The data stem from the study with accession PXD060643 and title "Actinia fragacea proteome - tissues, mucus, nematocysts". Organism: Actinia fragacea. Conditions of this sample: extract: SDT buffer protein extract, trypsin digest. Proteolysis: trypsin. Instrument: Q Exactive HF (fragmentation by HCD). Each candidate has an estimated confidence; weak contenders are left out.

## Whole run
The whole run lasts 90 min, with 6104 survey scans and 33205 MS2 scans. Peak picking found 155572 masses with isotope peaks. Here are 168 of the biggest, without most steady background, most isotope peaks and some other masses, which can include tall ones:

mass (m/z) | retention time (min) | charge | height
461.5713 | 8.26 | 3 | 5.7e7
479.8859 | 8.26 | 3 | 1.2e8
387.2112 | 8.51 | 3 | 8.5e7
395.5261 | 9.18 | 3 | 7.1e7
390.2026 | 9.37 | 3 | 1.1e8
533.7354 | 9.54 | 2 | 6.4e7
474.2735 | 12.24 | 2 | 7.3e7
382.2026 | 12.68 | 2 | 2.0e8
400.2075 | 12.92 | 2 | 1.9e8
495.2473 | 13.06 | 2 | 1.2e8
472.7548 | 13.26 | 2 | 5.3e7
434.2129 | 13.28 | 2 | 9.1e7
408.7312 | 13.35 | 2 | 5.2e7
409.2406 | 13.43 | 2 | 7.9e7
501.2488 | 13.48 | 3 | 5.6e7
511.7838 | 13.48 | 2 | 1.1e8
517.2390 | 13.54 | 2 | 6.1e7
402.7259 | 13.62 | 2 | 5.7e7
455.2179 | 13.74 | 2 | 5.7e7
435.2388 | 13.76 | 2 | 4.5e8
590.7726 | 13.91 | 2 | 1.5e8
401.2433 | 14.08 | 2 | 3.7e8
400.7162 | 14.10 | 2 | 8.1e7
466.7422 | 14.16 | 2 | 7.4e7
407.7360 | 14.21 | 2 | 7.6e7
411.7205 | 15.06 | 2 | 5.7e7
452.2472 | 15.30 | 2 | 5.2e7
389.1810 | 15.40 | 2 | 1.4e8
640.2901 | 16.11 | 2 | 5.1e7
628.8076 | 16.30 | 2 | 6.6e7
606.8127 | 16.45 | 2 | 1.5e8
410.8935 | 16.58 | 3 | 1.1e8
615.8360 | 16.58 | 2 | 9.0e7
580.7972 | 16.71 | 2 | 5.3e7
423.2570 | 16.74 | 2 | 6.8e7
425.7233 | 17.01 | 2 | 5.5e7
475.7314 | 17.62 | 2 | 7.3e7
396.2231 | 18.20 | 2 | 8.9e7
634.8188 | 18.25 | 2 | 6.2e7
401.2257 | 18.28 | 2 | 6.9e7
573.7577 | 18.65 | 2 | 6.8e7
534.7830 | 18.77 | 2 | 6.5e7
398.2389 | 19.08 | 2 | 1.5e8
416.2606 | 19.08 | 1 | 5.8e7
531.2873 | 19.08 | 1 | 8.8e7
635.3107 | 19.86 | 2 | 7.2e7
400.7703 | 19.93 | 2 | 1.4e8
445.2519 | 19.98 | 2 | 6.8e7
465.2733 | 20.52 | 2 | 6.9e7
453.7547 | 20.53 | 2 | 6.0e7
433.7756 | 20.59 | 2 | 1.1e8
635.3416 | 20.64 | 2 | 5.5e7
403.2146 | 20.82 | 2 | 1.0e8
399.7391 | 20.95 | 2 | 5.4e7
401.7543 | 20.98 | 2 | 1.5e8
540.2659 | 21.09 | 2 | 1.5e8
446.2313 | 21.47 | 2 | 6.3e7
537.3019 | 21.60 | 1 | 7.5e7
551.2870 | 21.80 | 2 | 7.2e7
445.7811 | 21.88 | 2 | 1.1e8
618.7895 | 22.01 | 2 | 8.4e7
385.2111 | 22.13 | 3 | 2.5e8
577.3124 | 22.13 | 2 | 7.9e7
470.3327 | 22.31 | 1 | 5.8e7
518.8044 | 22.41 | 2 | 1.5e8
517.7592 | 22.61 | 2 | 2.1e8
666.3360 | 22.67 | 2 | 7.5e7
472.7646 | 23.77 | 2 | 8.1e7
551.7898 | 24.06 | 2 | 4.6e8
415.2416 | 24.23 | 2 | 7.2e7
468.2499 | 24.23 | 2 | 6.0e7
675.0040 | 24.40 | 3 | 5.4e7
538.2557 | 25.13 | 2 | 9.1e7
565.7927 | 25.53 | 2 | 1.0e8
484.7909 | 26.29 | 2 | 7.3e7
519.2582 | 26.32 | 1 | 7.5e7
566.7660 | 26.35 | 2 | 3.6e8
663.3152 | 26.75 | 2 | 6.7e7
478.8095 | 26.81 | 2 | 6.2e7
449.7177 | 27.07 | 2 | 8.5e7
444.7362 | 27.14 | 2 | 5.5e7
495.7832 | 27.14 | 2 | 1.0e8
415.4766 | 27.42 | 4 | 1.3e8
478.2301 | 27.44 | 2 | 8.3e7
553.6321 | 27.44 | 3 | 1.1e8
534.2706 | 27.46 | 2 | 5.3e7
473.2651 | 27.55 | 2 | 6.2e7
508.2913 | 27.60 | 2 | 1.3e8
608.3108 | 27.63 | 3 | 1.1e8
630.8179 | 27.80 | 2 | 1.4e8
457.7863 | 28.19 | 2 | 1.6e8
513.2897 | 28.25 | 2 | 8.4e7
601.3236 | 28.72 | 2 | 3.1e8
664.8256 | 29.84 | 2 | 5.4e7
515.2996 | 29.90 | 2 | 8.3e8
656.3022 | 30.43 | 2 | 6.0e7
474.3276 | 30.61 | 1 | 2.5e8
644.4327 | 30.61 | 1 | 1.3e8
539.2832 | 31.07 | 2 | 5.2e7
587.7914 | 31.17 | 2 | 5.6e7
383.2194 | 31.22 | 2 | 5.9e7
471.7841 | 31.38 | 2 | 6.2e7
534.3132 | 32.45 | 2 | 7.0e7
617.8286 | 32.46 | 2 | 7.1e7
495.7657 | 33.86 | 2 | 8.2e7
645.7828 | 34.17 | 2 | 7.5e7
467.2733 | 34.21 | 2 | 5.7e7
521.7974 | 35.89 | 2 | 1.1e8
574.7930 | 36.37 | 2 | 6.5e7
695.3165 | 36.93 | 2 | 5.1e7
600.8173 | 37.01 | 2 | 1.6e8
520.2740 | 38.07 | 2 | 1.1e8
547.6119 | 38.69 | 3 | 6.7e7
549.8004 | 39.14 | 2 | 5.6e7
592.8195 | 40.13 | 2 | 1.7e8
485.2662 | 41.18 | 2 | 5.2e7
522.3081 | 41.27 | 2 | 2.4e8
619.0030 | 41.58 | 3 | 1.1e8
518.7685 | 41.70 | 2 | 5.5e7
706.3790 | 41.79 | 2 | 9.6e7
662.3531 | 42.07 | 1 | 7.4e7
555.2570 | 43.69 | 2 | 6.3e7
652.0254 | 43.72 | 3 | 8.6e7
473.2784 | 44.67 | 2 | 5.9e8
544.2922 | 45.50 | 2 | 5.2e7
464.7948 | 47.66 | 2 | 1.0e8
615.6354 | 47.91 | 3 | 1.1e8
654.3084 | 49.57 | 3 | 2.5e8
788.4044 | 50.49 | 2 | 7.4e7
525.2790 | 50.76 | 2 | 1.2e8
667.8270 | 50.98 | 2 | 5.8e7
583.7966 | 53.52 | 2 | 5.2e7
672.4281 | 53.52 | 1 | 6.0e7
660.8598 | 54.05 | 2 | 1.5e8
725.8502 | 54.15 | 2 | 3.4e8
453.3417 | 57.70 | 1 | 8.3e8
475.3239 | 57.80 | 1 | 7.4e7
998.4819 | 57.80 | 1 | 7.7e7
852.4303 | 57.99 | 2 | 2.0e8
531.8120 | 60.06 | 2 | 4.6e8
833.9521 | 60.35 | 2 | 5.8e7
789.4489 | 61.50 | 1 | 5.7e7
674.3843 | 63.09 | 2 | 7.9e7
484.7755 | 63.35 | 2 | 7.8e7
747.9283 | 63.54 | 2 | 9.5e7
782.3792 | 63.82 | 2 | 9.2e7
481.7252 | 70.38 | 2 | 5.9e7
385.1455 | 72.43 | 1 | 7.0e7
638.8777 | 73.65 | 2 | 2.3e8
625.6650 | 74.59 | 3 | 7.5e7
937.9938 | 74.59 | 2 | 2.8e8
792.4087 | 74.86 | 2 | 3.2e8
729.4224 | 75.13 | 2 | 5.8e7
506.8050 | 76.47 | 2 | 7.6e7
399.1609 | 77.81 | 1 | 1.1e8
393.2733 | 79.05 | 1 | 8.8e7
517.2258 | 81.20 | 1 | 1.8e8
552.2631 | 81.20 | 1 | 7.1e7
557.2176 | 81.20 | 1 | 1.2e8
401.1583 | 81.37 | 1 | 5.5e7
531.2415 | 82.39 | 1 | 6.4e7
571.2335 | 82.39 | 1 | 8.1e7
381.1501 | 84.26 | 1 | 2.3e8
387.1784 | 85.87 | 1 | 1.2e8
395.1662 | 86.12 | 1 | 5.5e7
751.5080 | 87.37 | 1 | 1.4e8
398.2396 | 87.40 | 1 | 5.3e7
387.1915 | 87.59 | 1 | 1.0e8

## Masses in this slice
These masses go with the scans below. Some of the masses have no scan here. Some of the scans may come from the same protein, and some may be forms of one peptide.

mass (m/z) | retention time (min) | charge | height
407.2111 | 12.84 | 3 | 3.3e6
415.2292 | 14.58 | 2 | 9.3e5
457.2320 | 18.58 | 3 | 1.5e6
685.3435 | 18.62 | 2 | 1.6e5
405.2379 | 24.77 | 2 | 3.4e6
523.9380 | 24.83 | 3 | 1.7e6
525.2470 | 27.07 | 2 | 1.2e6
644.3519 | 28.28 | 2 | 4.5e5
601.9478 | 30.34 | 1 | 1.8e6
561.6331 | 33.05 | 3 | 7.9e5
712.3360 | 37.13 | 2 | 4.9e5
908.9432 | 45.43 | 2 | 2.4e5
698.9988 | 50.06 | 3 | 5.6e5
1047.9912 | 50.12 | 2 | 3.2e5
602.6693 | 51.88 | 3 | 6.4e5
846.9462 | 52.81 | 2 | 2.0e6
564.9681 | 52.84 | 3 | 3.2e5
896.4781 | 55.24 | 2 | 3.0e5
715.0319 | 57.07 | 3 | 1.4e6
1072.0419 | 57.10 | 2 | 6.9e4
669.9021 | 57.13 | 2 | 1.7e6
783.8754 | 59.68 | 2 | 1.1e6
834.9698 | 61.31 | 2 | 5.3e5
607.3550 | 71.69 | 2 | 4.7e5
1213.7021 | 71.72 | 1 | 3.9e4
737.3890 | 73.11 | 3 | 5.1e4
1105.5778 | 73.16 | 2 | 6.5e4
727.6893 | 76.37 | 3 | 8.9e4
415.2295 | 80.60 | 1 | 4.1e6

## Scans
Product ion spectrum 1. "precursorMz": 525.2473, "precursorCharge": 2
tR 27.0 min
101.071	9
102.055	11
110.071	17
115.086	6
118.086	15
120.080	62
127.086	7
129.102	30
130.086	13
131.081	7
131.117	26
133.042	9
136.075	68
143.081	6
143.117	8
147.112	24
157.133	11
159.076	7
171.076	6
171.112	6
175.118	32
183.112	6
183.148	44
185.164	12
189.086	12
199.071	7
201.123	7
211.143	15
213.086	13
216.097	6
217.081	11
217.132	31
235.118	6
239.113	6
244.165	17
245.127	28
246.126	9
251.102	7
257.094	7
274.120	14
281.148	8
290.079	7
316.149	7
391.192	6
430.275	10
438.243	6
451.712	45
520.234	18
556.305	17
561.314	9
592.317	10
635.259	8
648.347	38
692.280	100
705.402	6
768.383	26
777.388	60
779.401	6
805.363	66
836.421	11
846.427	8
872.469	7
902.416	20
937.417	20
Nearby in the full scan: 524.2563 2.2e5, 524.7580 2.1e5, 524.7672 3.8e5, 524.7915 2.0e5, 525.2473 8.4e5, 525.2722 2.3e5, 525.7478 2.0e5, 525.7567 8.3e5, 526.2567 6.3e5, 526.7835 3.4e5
Peak labels: y1 at 175.12; y3 at 391.19; y4 at 520.23; y5 at 635.26; y6 at 692.28; y7 at 805.36; y8 at 902.42; y8++ at 451.71; b2 at 245.13; a2 at 217.13; E immonium at 102.06; F immonium at 120.08
Best hit: FPIGDESER [99%]
Source protein: fumarate hydratase (LOC116294387, A0A6P8HN98, Actinia tenebrosa)

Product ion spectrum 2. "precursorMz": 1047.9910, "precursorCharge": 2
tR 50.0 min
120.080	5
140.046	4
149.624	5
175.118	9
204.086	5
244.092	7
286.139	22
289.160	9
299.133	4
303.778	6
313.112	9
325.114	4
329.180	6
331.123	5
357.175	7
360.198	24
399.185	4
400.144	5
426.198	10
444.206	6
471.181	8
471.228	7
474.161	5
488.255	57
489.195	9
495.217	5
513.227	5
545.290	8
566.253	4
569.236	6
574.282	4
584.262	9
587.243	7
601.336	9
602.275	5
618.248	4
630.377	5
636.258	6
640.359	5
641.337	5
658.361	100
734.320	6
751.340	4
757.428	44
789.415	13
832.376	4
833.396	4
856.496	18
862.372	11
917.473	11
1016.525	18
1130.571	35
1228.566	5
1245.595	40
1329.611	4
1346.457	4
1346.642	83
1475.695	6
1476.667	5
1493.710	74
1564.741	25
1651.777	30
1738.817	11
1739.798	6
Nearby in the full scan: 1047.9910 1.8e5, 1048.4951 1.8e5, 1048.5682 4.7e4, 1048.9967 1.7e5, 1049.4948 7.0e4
Peak labels: y1 at 175.12; y2 at 289.16; y3 at 360.20; y4 at 488.26; y5 at 601.34; y6 at 658.36; y7 at 757.43; y8 at 856.50; y9 at 1016.53; y10 at 1130.57; y11 at 1245.60; y12 at 1346.64; y13 at 1493.71; y14 at 1564.74; y15 at 1651.78; y16 at 1738.82; b3 at 286.14; b4 at 357.18; b5 at 444.21; b7 at 602.28; y4-NH3 at 471.23; y6-NH3 at 641.34; y11-NH3 at 1228.57; y12-NH3 at 1329.61; y13-H2O at 1475.70; b5-H2O at 426.20; b6-H2O at 513.23; b7-H2O at 584.26; b9-H2O at 832.38; a4 at 329.18; a7 at 574.28; internal-GDA at 244.09; internal-TDN-H2O at 313.11; internal-TDN at 331.12; F immonium at 120.08
Best hit: IGDASSAFTDNC(cam)VVGIQANR [99%]
Source protein: fumarate hydratase (LOC116294387, A0A6P8HN98, Actinia tenebrosa)

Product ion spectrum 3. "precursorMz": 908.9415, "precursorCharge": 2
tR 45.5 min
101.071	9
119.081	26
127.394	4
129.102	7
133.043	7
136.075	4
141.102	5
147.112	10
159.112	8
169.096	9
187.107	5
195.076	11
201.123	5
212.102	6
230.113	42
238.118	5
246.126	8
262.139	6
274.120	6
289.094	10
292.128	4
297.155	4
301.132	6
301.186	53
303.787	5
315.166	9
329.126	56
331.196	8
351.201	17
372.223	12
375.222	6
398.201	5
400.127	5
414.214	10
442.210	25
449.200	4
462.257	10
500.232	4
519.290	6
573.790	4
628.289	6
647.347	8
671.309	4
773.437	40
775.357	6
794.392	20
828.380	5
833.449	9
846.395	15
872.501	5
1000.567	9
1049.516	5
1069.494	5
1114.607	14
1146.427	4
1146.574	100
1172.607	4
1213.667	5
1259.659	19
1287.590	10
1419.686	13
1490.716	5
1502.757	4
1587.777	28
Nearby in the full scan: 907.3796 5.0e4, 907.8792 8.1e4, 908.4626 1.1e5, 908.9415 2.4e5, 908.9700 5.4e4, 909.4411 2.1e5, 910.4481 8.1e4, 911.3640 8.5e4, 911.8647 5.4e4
Peak labels: y1 at 147.11; y3 at 301.19; y4 at 372.22; y5 at 519.29; y6 at 647.35; y8 at 833.45; y10 at 1049.52; y11 at 1146.57; y11++ at 573.79; y12 at 1259.66; y13 at 1419.69; y14 at 1490.72; y15 at 1587.78; y15++ at 794.39; b2 at 230.11; b4 at 398.20; b6 at 671.31; y1-H2O at 129.10; y2-NH3 at 187.11; b2-H2O at 212.10; internal-PA-CO at 141.10; internal-PA at 169.10; internal-C(cam)L-CO at 246.13; internal-C(cam)L at 274.12; internal-QPA at 297.16; internal-SVQ at 315.17; internal-PAC(cam) at 329.13; internal-PAC(cam)L at 442.21; internal-PTDSV at 500.23; internal-PTDSVQ at 628.29; Q immonium at 101.07; C(cam) immonium at 133.04
Best hit: TQPAC(cam)LPTDSVQFAPGK [99%]
Source protein: Chymotrypsin-like elastase family member 2A (LOC116287656, A0A6P8HBZ9, Actinia tenebrosa)

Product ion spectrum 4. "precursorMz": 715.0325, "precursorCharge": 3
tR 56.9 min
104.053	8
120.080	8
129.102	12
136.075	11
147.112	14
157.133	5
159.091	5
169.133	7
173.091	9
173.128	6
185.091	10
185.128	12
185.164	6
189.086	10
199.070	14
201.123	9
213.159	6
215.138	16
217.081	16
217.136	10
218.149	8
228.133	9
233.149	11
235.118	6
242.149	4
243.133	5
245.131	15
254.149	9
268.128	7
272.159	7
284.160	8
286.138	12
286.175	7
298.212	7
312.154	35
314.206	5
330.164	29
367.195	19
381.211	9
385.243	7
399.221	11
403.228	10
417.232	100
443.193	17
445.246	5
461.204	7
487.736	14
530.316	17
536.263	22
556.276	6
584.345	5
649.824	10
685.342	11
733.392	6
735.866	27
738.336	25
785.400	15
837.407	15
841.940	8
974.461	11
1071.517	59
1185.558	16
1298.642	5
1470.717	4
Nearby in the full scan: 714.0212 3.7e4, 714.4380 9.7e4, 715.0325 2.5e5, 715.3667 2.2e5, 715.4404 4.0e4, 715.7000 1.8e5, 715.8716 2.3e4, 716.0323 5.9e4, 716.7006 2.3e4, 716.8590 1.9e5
Peak labels: y1 at 147.11; y2 at 218.15; y4 at 403.23; y7 at 738.34; y8 at 837.41; y9 at 974.46; y9++ at 487.74; y10 at 1071.52; y10++ at 536.26; y11 at 1185.56; y12 at 1298.64; y12++ at 649.82; y13++ at 685.34; y14 at 1470.72; y14++ at 735.87; y15++ at 785.40; y16++ at 841.94; b2 at 217.08; b3 at 330.16; b4 at 461.20; y1-H2O at 129.10; y2-NH3 at 201.12; y3-NH3 at 272.16; b2-H2O at 199.07; b3-H2O at 312.15; b4-H2O at 443.19; b5-H2O at 556.28; a2 at 189.09; internal-AL-CO at 157.13; internal-TA at 173.09; internal-AL at 185.13; internal-LV-CO at 185.16; internal-LV at 213.16; internal-LM-CO at 217.14; internal-LN at 228.13; internal-PH at 235.12; internal-LM at 245.13; internal-TAL at 286.18; internal-LVT at 314.21; internal-LVTA at 385.24; internal-SLML at 445.25; M immonium at 104.05; Y immonium at 136.08
Best hit: ESLMLVTALNPHVGYDNAAK [99%]
Source protein: fumarate hydratase (LOC116294387, A0A6P8HN98, Actinia tenebrosa)

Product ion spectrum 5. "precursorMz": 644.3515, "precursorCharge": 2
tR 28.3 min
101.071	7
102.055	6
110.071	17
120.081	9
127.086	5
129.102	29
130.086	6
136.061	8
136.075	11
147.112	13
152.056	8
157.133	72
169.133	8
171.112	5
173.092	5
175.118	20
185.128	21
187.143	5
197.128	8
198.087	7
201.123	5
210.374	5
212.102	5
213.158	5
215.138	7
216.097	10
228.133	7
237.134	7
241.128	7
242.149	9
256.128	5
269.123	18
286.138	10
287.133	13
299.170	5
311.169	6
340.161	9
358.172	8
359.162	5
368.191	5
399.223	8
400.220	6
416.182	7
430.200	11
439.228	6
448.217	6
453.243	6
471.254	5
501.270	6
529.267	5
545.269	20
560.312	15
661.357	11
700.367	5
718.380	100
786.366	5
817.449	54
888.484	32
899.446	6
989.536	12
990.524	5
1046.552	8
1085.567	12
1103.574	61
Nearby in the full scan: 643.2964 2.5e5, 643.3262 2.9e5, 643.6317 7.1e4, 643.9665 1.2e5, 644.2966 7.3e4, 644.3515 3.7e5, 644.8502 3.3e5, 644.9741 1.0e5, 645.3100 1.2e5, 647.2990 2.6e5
Peak labels: y1 at 175.12; y5 at 560.31; y6 at 661.36; y7 at 718.38; y8 at 817.45; y9 at 888.48; y10 at 989.54; y11 at 1046.55; y12 at 1103.57; b2 at 185.13; b3 at 242.15; b4 at 299.17; b5 at 400.22; b6 at 471.25; y7-H2O at 700.37; y12-H2O at 1085.57; b6-H2O at 453.24; a2 at 157.13; internal-IG at 171.11; internal-TA at 173.09; internal-NT-H2O at 198.09; internal-NT at 216.10; internal-LN at 228.13; internal-GGTA at 287.13
Best hit: AIGGTAVGTGLNTR [99%]
Source protein: fumarate hydratase (LOC116294387, A0A6P8HN98, Actinia tenebrosa)

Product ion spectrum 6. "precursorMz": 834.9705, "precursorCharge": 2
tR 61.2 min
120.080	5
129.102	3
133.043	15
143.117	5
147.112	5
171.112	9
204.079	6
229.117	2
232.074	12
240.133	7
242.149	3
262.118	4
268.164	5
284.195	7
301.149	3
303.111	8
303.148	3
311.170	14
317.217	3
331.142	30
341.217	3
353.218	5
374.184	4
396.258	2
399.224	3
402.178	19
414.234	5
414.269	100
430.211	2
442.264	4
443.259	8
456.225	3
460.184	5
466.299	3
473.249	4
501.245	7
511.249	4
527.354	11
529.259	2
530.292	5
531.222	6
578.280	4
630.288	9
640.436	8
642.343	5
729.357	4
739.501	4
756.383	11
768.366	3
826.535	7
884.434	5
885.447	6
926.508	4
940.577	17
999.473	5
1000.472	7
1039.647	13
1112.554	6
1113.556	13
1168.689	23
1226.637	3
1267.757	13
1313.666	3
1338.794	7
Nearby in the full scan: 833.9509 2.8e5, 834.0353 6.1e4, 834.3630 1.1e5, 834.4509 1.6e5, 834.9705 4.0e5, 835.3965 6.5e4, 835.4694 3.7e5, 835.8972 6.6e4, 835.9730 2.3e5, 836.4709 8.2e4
Peak labels: y1 at 147.11; y3 at 317.22; y4 at 414.27; y5 at 527.35; y6 at 640.44; y7 at 739.50; y8 at 826.54; y9 at 940.58; y10 at 1039.65; y11 at 1168.69; y12 at 1267.76; y13 at 1338.79; b2 at 171.11; b3 at 331.14; b4 at 402.18; b5 at 501.25; b6 at 630.29; b7 at 729.36; y1-H2O at 129.10; y4-H2O at 396.26; a2 at 143.12; a3 at 303.15; a4 at 374.18; a5 at 473.25; internal-AC(cam)-CO at 204.08; internal-VE at 229.12; internal-AC(cam) at 232.07; internal-IPG at 268.16; internal-VNS at 301.15; internal-AC(cam)A at 303.11; internal-AVEV at 399.22; internal-NSVL at 414.23; internal-C(cam)AVE at 460.18; C(cam) immonium at 133.04
Best hit: VAC(cam)AVEVNSVLIPGLK [99%]
Source protein: fumarate hydratase (LOC116294387, A0A6P8HN98, Actinia tenebrosa)

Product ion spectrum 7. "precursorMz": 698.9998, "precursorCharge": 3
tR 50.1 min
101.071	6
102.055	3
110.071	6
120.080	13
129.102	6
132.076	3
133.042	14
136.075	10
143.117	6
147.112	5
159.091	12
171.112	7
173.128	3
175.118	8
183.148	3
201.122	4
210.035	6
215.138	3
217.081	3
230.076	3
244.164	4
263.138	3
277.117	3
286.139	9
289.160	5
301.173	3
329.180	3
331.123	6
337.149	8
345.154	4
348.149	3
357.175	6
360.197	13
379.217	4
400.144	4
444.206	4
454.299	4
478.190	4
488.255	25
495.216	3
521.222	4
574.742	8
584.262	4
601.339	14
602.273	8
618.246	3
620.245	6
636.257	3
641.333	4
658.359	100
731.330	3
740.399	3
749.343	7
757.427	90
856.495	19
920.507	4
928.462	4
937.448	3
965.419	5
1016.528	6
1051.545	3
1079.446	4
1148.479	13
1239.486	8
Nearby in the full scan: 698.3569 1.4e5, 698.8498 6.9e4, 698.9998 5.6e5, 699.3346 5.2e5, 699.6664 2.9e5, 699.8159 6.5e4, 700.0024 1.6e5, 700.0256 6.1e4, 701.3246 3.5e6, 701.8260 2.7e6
The same neutral mass as scan 2, at another charge and at about the same time. The peaks in common include scan 2's y2, y3, y4, y5, y6, y7, y8 and y9.
Peak labels: y1 at 175.12; y2 at 289.16; y3 at 360.20; y4 at 488.26; y5 at 601.34; y5++ at 301.17; y6 at 658.36; y7 at 757.43; y7++ at 379.22; y8 at 856.50; y9 at 1016.53; b2 at 171.11; b3 at 286.14; b4 at 357.18; b5 at 444.21; b7 at 602.27; b8 at 749.34; b10 at 965.42; b12 at 1239.49; y6-NH3 at 641.33; y7-NH3 at 740.40; b7-H2O at 584.26; b8-H2O at 731.33; a2 at 143.12; a4 at 329.18; internal-TD at 217.08; internal-DN at 230.08; internal-TDN at 331.12; internal-FTDN at 478.19; Q immonium at 101.07; F immonium at 120.08; C(cam) immonium at 133.04
Best hit: IGDASSAFTDNC(cam)VVGIQANR [99%]
Source protein: fumarate hydratase (LOC116294387, A0A6P8HN98, Actinia tenebrosa)

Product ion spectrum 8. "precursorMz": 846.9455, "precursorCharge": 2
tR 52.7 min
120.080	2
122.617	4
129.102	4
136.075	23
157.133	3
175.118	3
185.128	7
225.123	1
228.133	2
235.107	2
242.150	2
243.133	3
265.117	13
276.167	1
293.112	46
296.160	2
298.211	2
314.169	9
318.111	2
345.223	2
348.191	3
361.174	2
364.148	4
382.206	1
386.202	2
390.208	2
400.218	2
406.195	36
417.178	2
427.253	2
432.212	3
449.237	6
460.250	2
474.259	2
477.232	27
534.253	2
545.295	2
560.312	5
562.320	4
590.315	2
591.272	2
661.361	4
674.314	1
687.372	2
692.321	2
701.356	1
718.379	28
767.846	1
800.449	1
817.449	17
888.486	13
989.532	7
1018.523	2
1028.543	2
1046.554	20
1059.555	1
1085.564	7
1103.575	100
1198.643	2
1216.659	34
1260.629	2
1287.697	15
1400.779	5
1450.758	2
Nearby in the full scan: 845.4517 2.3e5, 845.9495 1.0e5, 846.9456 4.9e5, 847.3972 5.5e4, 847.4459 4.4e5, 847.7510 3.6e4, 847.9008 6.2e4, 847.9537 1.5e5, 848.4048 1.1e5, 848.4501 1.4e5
Against scan 5, the neutral mass is about 405.19 Da heavier. Recurring here: scan 5's y5, y6, y7, y8, y9, y10, y11 and y12. Moved by the same mass: scan 5's b2 to 590.32 (b5 here).
Peak labels: y1 at 175.12; y2 at 276.17; y3 at 390.21; y5 at 560.31; y6 at 661.36; y7 at 718.38; y8 at 817.45; y9 at 888.49; y10 at 989.53; y11 at 1046.55; y12 at 1103.58; y13 at 1216.66; y14 at 1287.70; y15 at 1400.78; b2 at 293.11; b3 at 406.20; b4 at 477.23; b5 at 590.32; y7-NH3 at 701.36; y11-H2O at 1028.54; y12-H2O at 1085.56; y13-H2O at 1198.64; a2 at 265.12; a4 at 449.24; a5 at 562.32; internal-LA-CO at 157.13; internal-LA at 185.13; internal-EL-H2O at 225.12; internal-LN at 228.13; internal-AIG at 242.15; internal-EL at 243.13; internal-ELA-H2O at 296.16; internal-LAI at 298.21; internal-ELA at 314.17; internal-TGLN at 386.20; internal-ELAI at 427.25; Y immonium at 136.08
Best hit: YELAIGGTAVGTGLNTR [99%]
Source protein: fumarate hydratase (LOC116294387, A0A6P8HN98, Actinia tenebrosa)

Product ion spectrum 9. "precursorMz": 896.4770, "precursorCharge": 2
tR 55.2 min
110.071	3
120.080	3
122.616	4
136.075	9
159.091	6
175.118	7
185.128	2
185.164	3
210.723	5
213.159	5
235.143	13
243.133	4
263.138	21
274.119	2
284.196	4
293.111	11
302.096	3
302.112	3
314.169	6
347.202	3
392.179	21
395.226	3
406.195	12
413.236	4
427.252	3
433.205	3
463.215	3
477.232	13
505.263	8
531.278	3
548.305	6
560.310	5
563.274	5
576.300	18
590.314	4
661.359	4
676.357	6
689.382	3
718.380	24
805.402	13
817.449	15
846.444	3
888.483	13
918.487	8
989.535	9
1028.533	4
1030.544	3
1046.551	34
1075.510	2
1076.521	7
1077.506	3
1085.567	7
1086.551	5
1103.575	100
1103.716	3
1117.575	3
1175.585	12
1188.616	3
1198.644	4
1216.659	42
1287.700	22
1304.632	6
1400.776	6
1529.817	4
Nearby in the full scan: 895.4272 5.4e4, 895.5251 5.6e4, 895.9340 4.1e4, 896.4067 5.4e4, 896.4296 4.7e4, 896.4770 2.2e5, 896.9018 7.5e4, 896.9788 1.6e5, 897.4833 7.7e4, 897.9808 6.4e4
Relative to scan 8, this peptide measures about 99.06 Da heavier. The peaks in common include that scan's y8, y9, y10, y11, y12, y13, y14 and y15. Moved by the same mass: that scan's b2 to 392.18 (b3 here), b3 to 505.26 (b4 here), b4 to 576.30 (b5 here), b5 to 689.38 (b6 here).
Peak labels: y1 at 175.12; y5 at 560.31; y6 at 661.36; y7 at 718.38; y8 at 817.45; y9 at 888.48; y10 at 989.54; y11 at 1046.55; y12 at 1103.58; y13 at 1216.66; y14 at 1287.70; y15 at 1400.78; y16 at 1529.82; b2 at 263.14; b3 at 392.18; b4 at 505.26; b5 at 576.30; b6 at 689.38; y11-H2O at 1028.53; y12-H2O at 1085.57; y12-NH3 at 1086.55; y13-H2O at 1198.64; a2 at 235.14; a5 at 548.31; internal-LA at 185.13; internal-EL at 243.13; internal-YE at 293.11; internal-ELA at 314.17; internal-YEL at 406.20; internal-ELAI at 427.25; internal-YELA at 477.23; Y immonium at 136.08
Best hit: VYELAIGGTAVGTGLNTR [99%]
Source protein: fumarate hydratase (LOC116294387, A0A6P8HN98, Actinia tenebrosa)

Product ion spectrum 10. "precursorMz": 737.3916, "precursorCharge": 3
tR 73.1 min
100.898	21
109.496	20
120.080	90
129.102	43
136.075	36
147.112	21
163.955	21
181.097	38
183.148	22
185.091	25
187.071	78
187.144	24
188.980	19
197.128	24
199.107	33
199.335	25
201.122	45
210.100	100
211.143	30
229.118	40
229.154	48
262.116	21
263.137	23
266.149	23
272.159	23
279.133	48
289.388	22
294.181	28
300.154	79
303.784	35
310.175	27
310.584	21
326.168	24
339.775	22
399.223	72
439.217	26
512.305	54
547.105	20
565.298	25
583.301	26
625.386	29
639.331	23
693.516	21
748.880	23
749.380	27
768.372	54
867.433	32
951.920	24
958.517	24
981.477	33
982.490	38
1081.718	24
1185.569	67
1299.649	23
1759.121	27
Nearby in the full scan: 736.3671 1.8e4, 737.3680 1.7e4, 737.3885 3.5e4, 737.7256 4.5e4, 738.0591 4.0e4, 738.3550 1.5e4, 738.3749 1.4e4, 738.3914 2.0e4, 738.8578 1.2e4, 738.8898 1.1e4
Peak labels: y1 at 147.11; y2 at 310.18; y3 at 439.22; y5 at 639.33; y6 at 768.37; y7 at 867.43; y8 at 981.48; y10 at 1185.57; y13++ at 748.88; b2 at 187.07; b3 at 300.15; b4 at 399.22; y1-H2O at 129.10; b6-H2O at 583.30; a3 at 272.16; F immonium at 120.08; Y immonium at 136.08; y13++ isotope at 749.38
Best hit: GEIVTTIPTIGFNVETVEYK [99%]
Source protein: ADP-ribosylation factor (LOC116301791, A0A6P8IJ18, Actinia tenebrosa)

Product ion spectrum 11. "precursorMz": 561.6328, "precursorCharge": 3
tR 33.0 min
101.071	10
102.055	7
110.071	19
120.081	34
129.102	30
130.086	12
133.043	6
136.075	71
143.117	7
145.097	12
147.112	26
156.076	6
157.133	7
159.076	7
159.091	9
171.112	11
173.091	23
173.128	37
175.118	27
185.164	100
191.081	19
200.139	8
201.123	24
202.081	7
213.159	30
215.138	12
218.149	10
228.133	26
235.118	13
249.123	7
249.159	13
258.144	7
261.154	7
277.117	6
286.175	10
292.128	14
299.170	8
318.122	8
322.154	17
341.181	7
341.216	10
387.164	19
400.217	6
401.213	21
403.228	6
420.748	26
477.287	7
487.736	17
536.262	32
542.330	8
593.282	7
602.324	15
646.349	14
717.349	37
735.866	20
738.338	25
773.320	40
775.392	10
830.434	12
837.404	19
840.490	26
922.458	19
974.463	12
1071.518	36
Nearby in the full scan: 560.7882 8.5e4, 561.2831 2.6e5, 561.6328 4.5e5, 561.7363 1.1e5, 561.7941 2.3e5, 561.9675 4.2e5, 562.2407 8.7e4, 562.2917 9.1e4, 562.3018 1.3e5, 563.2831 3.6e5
Against scan 4, the neutral mass is about 460.20 Da lighter. Recurring here: that scan's y4, y7, y8, y9, y9++, y10, y10++ and y14++.
Peak labels: y1 at 147.11; y2 at 218.15; y3++ at 145.10; y4 at 403.23; y7 at 738.34; y8 at 837.40; y9 at 974.46; y9++ at 487.74; y10 at 1071.52; y10++ at 536.26; y11++ at 593.28; y14++ at 735.87; b2 at 213.16; y1-H2O at 129.10; y1-NH3 at 130.09; y2-H2O at 200.14; y2-NH3 at 201.12; a2 at 185.16; internal-TA at 173.09; internal-LN at 228.13; internal-PH at 235.12; internal-TAL at 286.18; internal-ALN at 299.17; internal-TALN at 400.22; H immonium at 110.07; Y immonium at 136.08
Best hit: LVTALNPHVGYDNAAK [99%]
Source protein: fumarate hydratase (LOC116294387, A0A6P8HN98, Actinia tenebrosa)

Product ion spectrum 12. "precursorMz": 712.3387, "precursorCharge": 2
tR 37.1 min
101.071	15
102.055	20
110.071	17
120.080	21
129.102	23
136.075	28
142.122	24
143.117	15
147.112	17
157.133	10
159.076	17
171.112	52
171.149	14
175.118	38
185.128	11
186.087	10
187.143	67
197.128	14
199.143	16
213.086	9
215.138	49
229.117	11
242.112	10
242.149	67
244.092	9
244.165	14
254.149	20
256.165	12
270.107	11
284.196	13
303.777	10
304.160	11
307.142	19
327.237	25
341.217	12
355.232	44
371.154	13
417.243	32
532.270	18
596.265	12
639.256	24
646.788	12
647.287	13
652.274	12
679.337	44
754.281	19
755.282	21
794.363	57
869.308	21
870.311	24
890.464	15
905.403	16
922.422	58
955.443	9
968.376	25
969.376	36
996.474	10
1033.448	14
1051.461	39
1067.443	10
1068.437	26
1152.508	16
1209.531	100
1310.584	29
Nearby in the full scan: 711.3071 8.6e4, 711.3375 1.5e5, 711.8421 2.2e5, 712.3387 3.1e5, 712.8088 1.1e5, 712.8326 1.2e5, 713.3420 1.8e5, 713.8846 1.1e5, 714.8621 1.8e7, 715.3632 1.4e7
Peak labels: y1 at 175.12; y2 at 304.16; y3 at 417.24; y4 at 532.27; y5 at 679.34; y6 at 794.36; y7 at 922.42; y8 at 1051.46; y9 at 1152.51; y10 at 1209.53; y11 at 1310.58; b2 at 215.14; y7-NH3 at 905.40; y8-H2O at 1033.45; y10-H2O++ at 596.27; y11-H2O++ at 646.79; b2-H2O at 197.13; b3-H2O at 254.15; a2 at 187.14; a3 at 244.17; internal-TG at 159.08; internal-DI at 229.12; internal-QD at 244.09; Q immonium at 101.07; E immonium at 102.06; F immonium at 120.08; y11-H2O++ isotope at 647.29
Best hit: ITGTEQDFDIER [99%]
Source protein: Chymotrypsin-like elastase family member 2A (LOC116287656, A0A6P8HBZ9, Actinia tenebrosa)

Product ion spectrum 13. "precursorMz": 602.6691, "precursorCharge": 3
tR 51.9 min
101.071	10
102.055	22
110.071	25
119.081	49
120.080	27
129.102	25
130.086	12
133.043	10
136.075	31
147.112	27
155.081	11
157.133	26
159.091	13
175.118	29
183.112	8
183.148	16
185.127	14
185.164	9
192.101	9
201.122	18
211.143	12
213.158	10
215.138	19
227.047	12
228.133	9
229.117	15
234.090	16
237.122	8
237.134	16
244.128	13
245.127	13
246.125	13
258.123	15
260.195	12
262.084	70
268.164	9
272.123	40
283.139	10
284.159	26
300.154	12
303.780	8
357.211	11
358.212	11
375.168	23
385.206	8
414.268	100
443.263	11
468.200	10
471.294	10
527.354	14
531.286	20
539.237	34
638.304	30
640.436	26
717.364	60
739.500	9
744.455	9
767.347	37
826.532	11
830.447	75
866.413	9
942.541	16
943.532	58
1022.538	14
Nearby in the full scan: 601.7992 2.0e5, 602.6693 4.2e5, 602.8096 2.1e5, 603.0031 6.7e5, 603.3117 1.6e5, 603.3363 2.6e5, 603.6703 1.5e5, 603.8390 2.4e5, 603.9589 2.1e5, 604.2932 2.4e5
Relative to scan 6, the neutral mass is about 137.06 Da heavier. Shared peaks include that scan's y1, y4, y5, y6, y7 and y8. Shifted by that mass: scan 6's b3 to 468.20 (b4 here), b4 to 539.24 (b5 here), b5 to 638.30 (b6 here), b6 to 767.35 (b7 here), b7 to 866.41 (b8 here).
Peak labels: y1 at 147.11; y2 at 260.20; y4 at 414.27; y5 at 527.35; y6 at 640.44; y7 at 739.50; y8 at 826.53; b2 at 237.13; b4 at 468.20; b5 at 539.24; b6 at 638.30; b7 at 767.35; b8 at 866.41; b16++ at 830.45; y1-H2O at 129.10; y1-NH3 at 130.09; b7-H2O++ at 375.17; internal-IPG at 268.16; internal-AVE at 300.15; E immonium at 102.06; H immonium at 110.07; C(cam) immonium at 133.04
Best hit: HVAC(cam)AVEVNSVLIPGLK [99%]
Source protein: fumarate hydratase (LOC116294387, A0A6P8HN98, Actinia tenebrosa)

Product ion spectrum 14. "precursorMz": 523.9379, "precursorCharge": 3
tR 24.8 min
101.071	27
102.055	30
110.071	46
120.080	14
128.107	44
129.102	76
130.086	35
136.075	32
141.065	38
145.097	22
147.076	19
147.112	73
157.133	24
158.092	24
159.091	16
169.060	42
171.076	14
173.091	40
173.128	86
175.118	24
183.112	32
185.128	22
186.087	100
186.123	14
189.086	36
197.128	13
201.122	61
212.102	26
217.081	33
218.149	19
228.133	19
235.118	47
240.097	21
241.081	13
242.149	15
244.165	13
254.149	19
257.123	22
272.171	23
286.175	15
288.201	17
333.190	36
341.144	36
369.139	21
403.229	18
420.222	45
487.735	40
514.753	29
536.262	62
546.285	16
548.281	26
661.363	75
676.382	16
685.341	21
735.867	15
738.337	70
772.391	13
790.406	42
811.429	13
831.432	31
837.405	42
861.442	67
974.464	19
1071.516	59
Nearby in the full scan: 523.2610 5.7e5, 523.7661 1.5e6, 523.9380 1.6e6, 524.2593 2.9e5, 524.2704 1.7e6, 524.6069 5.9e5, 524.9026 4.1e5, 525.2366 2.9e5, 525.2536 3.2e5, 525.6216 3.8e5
Relative to scan 11, the neutral mass is about 113.08 Da lighter. The peaks in common include that scan's y4, y7, y8, y9, y9++, y10, y10++ and y14++.
Peak labels: y1 at 147.11; y2 at 218.15; y3++ at 145.10; y4 at 403.23; y7 at 738.34; y8 at 837.41; y9 at 974.46; y9++ at 487.74; y10 at 1071.52; y10++ at 536.26; y13++ at 685.34; y14++ at 735.87; b2 at 201.12; y1-H2O at 129.10; y1-NH3 at 130.09; b2-H2O at 183.11; b3-H2O at 254.15; a2 at 173.13; a3 at 244.17; internal-NAA at 257.12; internal-TAL at 286.18; H immonium at 110.07; Y immonium at 136.08
Best hit: VTALNPHVGYDNAAK [99%]
Source protein: fumarate hydratase (LOC116294387, A0A6P8HN98, Actinia tenebrosa)

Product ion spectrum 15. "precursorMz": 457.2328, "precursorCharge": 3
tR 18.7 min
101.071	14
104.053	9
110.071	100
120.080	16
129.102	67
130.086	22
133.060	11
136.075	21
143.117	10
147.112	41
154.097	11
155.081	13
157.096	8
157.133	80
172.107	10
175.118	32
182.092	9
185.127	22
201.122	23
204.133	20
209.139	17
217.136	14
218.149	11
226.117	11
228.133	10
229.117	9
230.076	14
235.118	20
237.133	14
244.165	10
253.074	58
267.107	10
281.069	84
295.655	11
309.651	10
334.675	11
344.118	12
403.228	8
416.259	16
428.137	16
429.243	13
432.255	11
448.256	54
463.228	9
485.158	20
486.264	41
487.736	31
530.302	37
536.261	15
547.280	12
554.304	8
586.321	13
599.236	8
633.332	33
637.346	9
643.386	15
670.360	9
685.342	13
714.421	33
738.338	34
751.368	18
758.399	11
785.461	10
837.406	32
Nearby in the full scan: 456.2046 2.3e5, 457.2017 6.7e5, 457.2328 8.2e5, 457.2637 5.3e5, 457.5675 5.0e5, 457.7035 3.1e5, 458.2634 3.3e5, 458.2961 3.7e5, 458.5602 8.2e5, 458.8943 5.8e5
Relative to scan 14, the neutral mass is about 200.12 Da lighter. Shared peaks include scan 14's y1, y2, y4, y7, y8, y9++ and y10++.
Peak labels: y1 at 147.11; y2 at 218.15; y4 at 403.23; y7 at 738.34; y8 at 837.41; y9++ at 487.74; y10++ at 536.26; b2 at 185.13; y1-H2O at 129.10; y1-NH3 at 130.09; y2-NH3 at 201.12; a2 at 157.13; p++ at 685.34; H immonium at 110.07; Y immonium at 136.08
Best hit: ALNPHVGYDNAAK [99%]
Source protein: fumarate hydratase (LOC116294387, A0A6P8HN98, Actinia tenebrosa)

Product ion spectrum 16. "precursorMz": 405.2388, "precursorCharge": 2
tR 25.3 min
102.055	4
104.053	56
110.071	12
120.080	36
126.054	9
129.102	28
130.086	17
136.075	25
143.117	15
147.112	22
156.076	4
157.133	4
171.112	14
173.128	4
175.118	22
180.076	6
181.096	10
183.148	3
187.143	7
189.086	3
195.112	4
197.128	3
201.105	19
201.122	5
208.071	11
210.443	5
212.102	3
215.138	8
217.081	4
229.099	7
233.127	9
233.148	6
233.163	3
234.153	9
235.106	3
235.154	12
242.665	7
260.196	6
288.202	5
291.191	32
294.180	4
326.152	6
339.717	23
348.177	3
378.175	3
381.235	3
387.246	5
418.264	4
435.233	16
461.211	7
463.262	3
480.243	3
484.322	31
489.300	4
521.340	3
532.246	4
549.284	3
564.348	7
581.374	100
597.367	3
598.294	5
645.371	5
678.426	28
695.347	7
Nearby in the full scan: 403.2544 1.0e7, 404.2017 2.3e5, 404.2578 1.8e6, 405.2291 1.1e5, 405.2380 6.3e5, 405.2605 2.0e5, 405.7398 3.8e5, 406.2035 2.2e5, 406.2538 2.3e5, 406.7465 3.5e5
Peak labels: y1 at 175.12; y2 at 288.20; y4 at 484.32; y4++ at 242.67; y5 at 581.37; y5++ at 291.19; y6 at 678.43; y6++ at 339.72; b2 at 229.10; b3 at 326.15; y4-NH3++ at 234.15; y5-NH3 at 564.35; a2 at 201.11; internal-PP at 195.11; internal-PV at 197.13; internal-PPV at 294.18; M immonium at 104.05
Best hit: MPPPVIR [95%]
Source protein: fumarate hydratase (LOC116294387, A0A6P8HN98, Actinia tenebrosa)

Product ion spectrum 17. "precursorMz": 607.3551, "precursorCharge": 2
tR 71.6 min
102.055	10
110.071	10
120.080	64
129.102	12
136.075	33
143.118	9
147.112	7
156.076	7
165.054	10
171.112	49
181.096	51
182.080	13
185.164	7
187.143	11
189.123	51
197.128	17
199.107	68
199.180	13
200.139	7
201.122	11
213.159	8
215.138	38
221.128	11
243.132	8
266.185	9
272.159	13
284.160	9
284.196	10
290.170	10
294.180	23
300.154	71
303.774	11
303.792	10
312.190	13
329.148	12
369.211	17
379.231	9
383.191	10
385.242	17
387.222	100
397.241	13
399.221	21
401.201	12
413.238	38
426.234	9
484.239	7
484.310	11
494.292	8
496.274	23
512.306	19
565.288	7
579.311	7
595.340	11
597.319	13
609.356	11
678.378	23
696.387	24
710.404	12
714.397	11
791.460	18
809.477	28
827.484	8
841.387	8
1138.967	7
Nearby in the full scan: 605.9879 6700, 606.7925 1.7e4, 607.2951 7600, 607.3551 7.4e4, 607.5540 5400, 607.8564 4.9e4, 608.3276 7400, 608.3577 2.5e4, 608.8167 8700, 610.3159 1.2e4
Peak labels: y2 at 189.12; y3 at 290.17; y4 at 387.22; b2 at 171.11; b3 at 300.15; b4 at 413.24; b5 at 512.31; b7 at 714.40; b8 at 827.48; y4-H2O at 369.21; b5-H2O at 494.29; b6-H2O at 595.34; b7-H2O at 696.39; b8-H2O at 809.48; a2 at 143.12; a3 at 272.16; a4 at 385.24; a5 at 484.31; internal-TIP-H2O at 294.18; internal-TIP at 312.19; internal-GEIV at 399.22; E immonium at 102.06
Best hit: LGEIVTTIPTIG [99%]
Source protein: ADP-ribosylation factor (LOC116301791, A0A6P8IJ18, Actinia tenebrosa)

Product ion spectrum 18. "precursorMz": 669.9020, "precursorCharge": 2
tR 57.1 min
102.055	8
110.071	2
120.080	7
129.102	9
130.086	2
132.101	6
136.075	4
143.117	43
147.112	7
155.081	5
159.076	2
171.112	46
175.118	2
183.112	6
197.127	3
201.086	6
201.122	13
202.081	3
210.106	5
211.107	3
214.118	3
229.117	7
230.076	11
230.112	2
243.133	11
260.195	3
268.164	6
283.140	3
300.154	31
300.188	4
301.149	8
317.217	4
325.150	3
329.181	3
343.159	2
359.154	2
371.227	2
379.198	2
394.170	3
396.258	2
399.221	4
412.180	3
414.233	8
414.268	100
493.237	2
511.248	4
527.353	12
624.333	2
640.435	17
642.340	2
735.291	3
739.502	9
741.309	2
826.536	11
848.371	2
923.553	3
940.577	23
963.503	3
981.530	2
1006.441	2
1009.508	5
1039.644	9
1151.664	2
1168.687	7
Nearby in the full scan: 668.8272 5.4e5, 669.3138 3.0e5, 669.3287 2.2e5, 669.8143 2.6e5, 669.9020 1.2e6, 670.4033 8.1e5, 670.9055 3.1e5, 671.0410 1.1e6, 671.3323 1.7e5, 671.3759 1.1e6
Compared with scan 6, the neutral mass is about 330.14 Da lighter. The peaks in common include scan 6's y4, y5, y6, y7, y8, y9, y10 and y11. Shifted by that mass: scan 6's b5 to 171.11 (b2 here), b6 to 300.15 (b3 here), b7 to 399.22 (b4 here).
Peak labels: y1 at 147.11; y2 at 260.20; y3 at 317.22; y4 at 414.27; y5 at 527.35; y6 at 640.44; y7 at 739.50; y8 at 826.54; y9 at 940.58; y10 at 1039.64; y11 at 1168.69; b2 at 171.11; b3 at 300.15; b4 at 399.22; y1-H2O at 129.10; y1-NH3 at 130.09; y3-NH3 at 300.19; y4-H2O at 396.26; y9-NH3 at 923.55; y11-NH3 at 1151.66; a2 at 143.12; a4 at 371.23; internal-PG at 155.08; internal-VE-CO at 201.12; internal-NS at 202.08; internal-VE-H2O at 211.11; internal-VN at 214.12; internal-VE at 229.12; internal-IPG at 268.16; internal-VNS-H2O at 283.14; internal-VNS at 301.15; internal-EVN-H2O at 325.15; internal-EVN at 343.16; internal-NSVL at 414.23; E immonium at 102.06
Best hit: AVEVNSVLIPGLK [99%]
Source protein: fumarate hydratase (LOC116294387, A0A6P8HN98, Actinia tenebrosa)

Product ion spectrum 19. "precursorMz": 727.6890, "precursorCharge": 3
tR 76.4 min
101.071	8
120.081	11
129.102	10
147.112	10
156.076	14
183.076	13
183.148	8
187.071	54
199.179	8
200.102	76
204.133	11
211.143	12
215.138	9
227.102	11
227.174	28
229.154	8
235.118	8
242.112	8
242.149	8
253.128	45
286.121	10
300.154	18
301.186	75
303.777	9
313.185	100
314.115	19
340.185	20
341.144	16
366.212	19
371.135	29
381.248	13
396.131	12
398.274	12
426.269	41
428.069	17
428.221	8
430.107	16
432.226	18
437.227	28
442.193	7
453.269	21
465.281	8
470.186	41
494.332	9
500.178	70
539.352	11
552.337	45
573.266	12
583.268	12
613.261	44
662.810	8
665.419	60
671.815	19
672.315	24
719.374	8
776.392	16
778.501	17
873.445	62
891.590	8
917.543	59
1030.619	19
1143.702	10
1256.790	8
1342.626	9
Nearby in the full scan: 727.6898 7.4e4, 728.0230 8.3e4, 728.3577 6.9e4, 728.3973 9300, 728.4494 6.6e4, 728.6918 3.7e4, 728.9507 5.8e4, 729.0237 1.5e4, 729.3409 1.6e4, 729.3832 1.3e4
Peak labels: y1 at 147.11; y2 at 204.13; y3 at 301.19; y4 at 432.23; y7 at 719.37; y8 at 776.39; y9 at 873.45; y9++ at 437.23; y13 at 1342.63; y13++ at 671.82; b3 at 314.12; b4 at 371.14; b5 at 500.18; b6 at 613.26; y1-H2O at 129.10; y9-H2O++ at 428.22; y13-H2O++ at 662.81; a3 at 286.12; internal-PGS at 242.11; internal-LGE at 300.15; internal-LPE at 340.19; internal-PEN at 341.14; internal-LLPE at 453.27; internal-PENE at 470.19; internal-PGSSIM at 573.27; y13++ isotope at 672.32
Best hit: C(pyrocam)GLGELLLPENEPGSSIMPGK [70%]
Source protein: fumarate hydratase (LOC116294387, A0A6P8HN98, Actinia tenebrosa), if the peptide is right

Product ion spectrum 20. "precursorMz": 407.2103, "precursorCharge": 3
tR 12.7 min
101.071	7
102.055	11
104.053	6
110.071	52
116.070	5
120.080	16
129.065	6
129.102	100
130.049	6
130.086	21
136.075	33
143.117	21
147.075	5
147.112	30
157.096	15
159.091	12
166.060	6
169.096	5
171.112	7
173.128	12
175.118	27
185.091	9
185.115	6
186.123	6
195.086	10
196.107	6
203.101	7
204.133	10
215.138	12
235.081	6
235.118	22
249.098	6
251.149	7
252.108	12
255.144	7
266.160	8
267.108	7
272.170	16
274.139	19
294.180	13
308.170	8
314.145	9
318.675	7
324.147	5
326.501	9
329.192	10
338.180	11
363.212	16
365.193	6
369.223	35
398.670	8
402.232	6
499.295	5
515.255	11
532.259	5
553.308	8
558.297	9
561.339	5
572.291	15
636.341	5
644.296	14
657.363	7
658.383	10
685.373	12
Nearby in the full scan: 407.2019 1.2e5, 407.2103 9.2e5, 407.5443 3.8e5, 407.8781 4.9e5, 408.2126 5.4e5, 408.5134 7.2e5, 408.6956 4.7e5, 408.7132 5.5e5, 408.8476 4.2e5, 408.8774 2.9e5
Peak labels: y1 at 175.12; y2 at 272.17; y4 at 499.30; b2 at 235.12; y2-NH3 at 255.14; H immonium at 110.07
Best hit: HPSPAGSSNLPR [80%]
Source protein: Coiled-coil domain-containing protein 6-like isoform X1 (LOC116288237, A0A6P8H624, Actinia tenebrosa), if the peptide is right

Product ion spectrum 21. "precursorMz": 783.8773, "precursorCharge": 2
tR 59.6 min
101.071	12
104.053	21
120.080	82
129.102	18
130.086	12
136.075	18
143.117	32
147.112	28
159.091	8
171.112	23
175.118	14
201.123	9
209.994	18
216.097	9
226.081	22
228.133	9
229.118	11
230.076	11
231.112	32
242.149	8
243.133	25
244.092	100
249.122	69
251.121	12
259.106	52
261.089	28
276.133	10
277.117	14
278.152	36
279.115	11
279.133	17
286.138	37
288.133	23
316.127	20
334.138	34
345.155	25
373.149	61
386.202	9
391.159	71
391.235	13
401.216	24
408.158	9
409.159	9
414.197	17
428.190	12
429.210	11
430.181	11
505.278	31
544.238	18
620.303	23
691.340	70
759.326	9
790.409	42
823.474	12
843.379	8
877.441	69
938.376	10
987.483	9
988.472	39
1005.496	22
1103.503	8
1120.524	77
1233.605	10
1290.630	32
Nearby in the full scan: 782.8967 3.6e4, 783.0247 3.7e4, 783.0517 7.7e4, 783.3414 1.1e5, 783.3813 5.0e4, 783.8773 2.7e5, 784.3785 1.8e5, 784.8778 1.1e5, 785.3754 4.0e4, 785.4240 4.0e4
Peak labels: y1 at 147.11; y2 at 278.15; y3 at 391.24; y4 at 505.28; y5 at 620.30; y6 at 691.34; y7 at 790.41; y8 at 877.44; y9 at 1005.50; y10 at 1120.52; y11 at 1233.61; y12 at 1290.63; b2 at 277.12; b3 at 334.14; y1-H2O at 129.10; y1-NH3 at 130.09; y9-H2O at 987.48; y9-NH3 at 988.47; y10-NH3 at 1103.50; b2-H2O at 259.11; b3-H2O at 316.13; b4-H2O at 429.21; b5-H2O at 544.24; b7-H2O at 759.33; a2 at 249.12; internal-GL-CO at 143.12; internal-GL at 171.11; internal-LD-CO at 201.12; internal-QS at 216.10; internal-NI at 228.13; internal-LD at 229.12; internal-DN at 230.08; internal-DQ at 244.09; internal-GLD at 286.14; internal-QSVA at 386.20; internal-GLDQ at 414.20; Q immonium at 101.07; M immonium at 104.05; F immonium at 120.08
Best hit: EFGLDQSVADNIMK [99%]
Source protein: fumarate hydratase (LOC116294387, A0A6P8HN98, Actinia tenebrosa)

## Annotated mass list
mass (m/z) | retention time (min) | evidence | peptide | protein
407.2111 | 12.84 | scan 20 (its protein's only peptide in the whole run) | HPSPAGSSNLPR (uncertain) | Coiled-coil domain-containing protein 6-like isoform X1 (A0A6P8H624), if the peptide is right (rests on one peptide)
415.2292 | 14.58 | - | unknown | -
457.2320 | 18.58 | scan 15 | ALNPHVGYDNAAK | fumarate hydratase (A0A6P8HN98)
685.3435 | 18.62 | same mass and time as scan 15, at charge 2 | ALNPHVGYDNAAK | fumarate hydratase (A0A6P8HN98)
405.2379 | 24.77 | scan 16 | MPPPVIR | fumarate hydratase (A0A6P8HN98)
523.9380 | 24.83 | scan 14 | VTALNPHVGYDNAAK | fumarate hydratase (A0A6P8HN98)
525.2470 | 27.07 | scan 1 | FPIGDESER | fumarate hydratase (A0A6P8HN98)
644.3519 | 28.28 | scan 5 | AIGGTAVGTGLNTR | fumarate hydratase (A0A6P8HN98)
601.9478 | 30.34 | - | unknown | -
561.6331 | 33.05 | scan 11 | LVTALNPHVGYDNAAK | fumarate hydratase (A0A6P8HN98)
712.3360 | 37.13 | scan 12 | ITGTEQDFDIER | Chymotrypsin-like elastase family member 2A (A0A6P8HBZ9)
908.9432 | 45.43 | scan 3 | TQPAC(cam)LPTDSVQFAPGK | Chymotrypsin-like elastase family member 2A (A0A6P8HBZ9)
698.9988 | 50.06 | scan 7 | IGDASSAFTDNC(cam)VVGIQANR | fumarate hydratase (A0A6P8HN98)
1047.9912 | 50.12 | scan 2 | IGDASSAFTDNC(cam)VVGIQANR | fumarate hydratase (A0A6P8HN98)
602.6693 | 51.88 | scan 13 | HVAC(cam)AVEVNSVLIPGLK | fumarate hydratase (A0A6P8HN98)
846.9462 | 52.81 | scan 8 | YELAIGGTAVGTGLNTR | fumarate hydratase (A0A6P8HN98)
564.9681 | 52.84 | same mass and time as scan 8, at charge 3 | YELAIGGTAVGTGLNTR | fumarate hydratase (A0A6P8HN98)
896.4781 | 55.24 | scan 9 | VYELAIGGTAVGTGLNTR | fumarate hydratase (A0A6P8HN98)
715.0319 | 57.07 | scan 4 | ESLMLVTALNPHVGYDNAAK | fumarate hydratase (A0A6P8HN98)
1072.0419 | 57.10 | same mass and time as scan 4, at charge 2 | ESLMLVTALNPHVGYDNAAK | fumarate hydratase (A0A6P8HN98)
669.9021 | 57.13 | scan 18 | AVEVNSVLIPGLK | fumarate hydratase (A0A6P8HN98)
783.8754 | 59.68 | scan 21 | EFGLDQSVADNIMK | fumarate hydratase (A0A6P8HN98)
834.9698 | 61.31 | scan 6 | VAC(cam)AVEVNSVLIPGLK | fumarate hydratase (A0A6P8HN98)
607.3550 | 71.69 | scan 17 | LGEIVTTIPTIG | ADP-ribosylation factor (A0A6P8IJ18)
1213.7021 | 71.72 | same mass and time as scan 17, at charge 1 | LGEIVTTIPTIG | ADP-ribosylation factor (A0A6P8IJ18)
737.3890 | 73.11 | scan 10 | GEIVTTIPTIGFNVETVEYK | ADP-ribosylation factor (A0A6P8IJ18)
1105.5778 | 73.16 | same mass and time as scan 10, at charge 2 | GEIVTTIPTIGFNVETVEYK | ADP-ribosylation factor (A0A6P8IJ18)
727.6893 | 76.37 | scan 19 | C(pyrocam)GLGELLLPENEPGSSIMPGK (uncertain) | fumarate hydratase (A0A6P8HN98), if the peptide is right
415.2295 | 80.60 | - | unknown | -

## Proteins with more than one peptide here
- Scans 1, 2, 4, 5, 6, 7, 8, 9, 11, 13, 14, 15, 16, 18 and 21: 14 peptides of fumarate hydratase (LOC116294387, A0A6P8HN98, Actinia tenebrosa). These scans cover residues 67-82, 97-110, 184-200, 257-274, 411-430 and 439-458 of its 498 residues. Scan 19 may belong here too.
- Scans 3 and 12: 2 peptides of Chymotrypsin-like elastase family member 2A (LOC116287656, A0A6P8HBZ9, Actinia tenebrosa). These scans cover residues 291-302 and 335-351 of its 470 residues.
- Scans 10 and 17: 2 peptides of ADP-ribosylation factor (LOC116301791, A0A6P8IJ18, Actinia tenebrosa). These scans cover residues 39-59 of its 181 residues.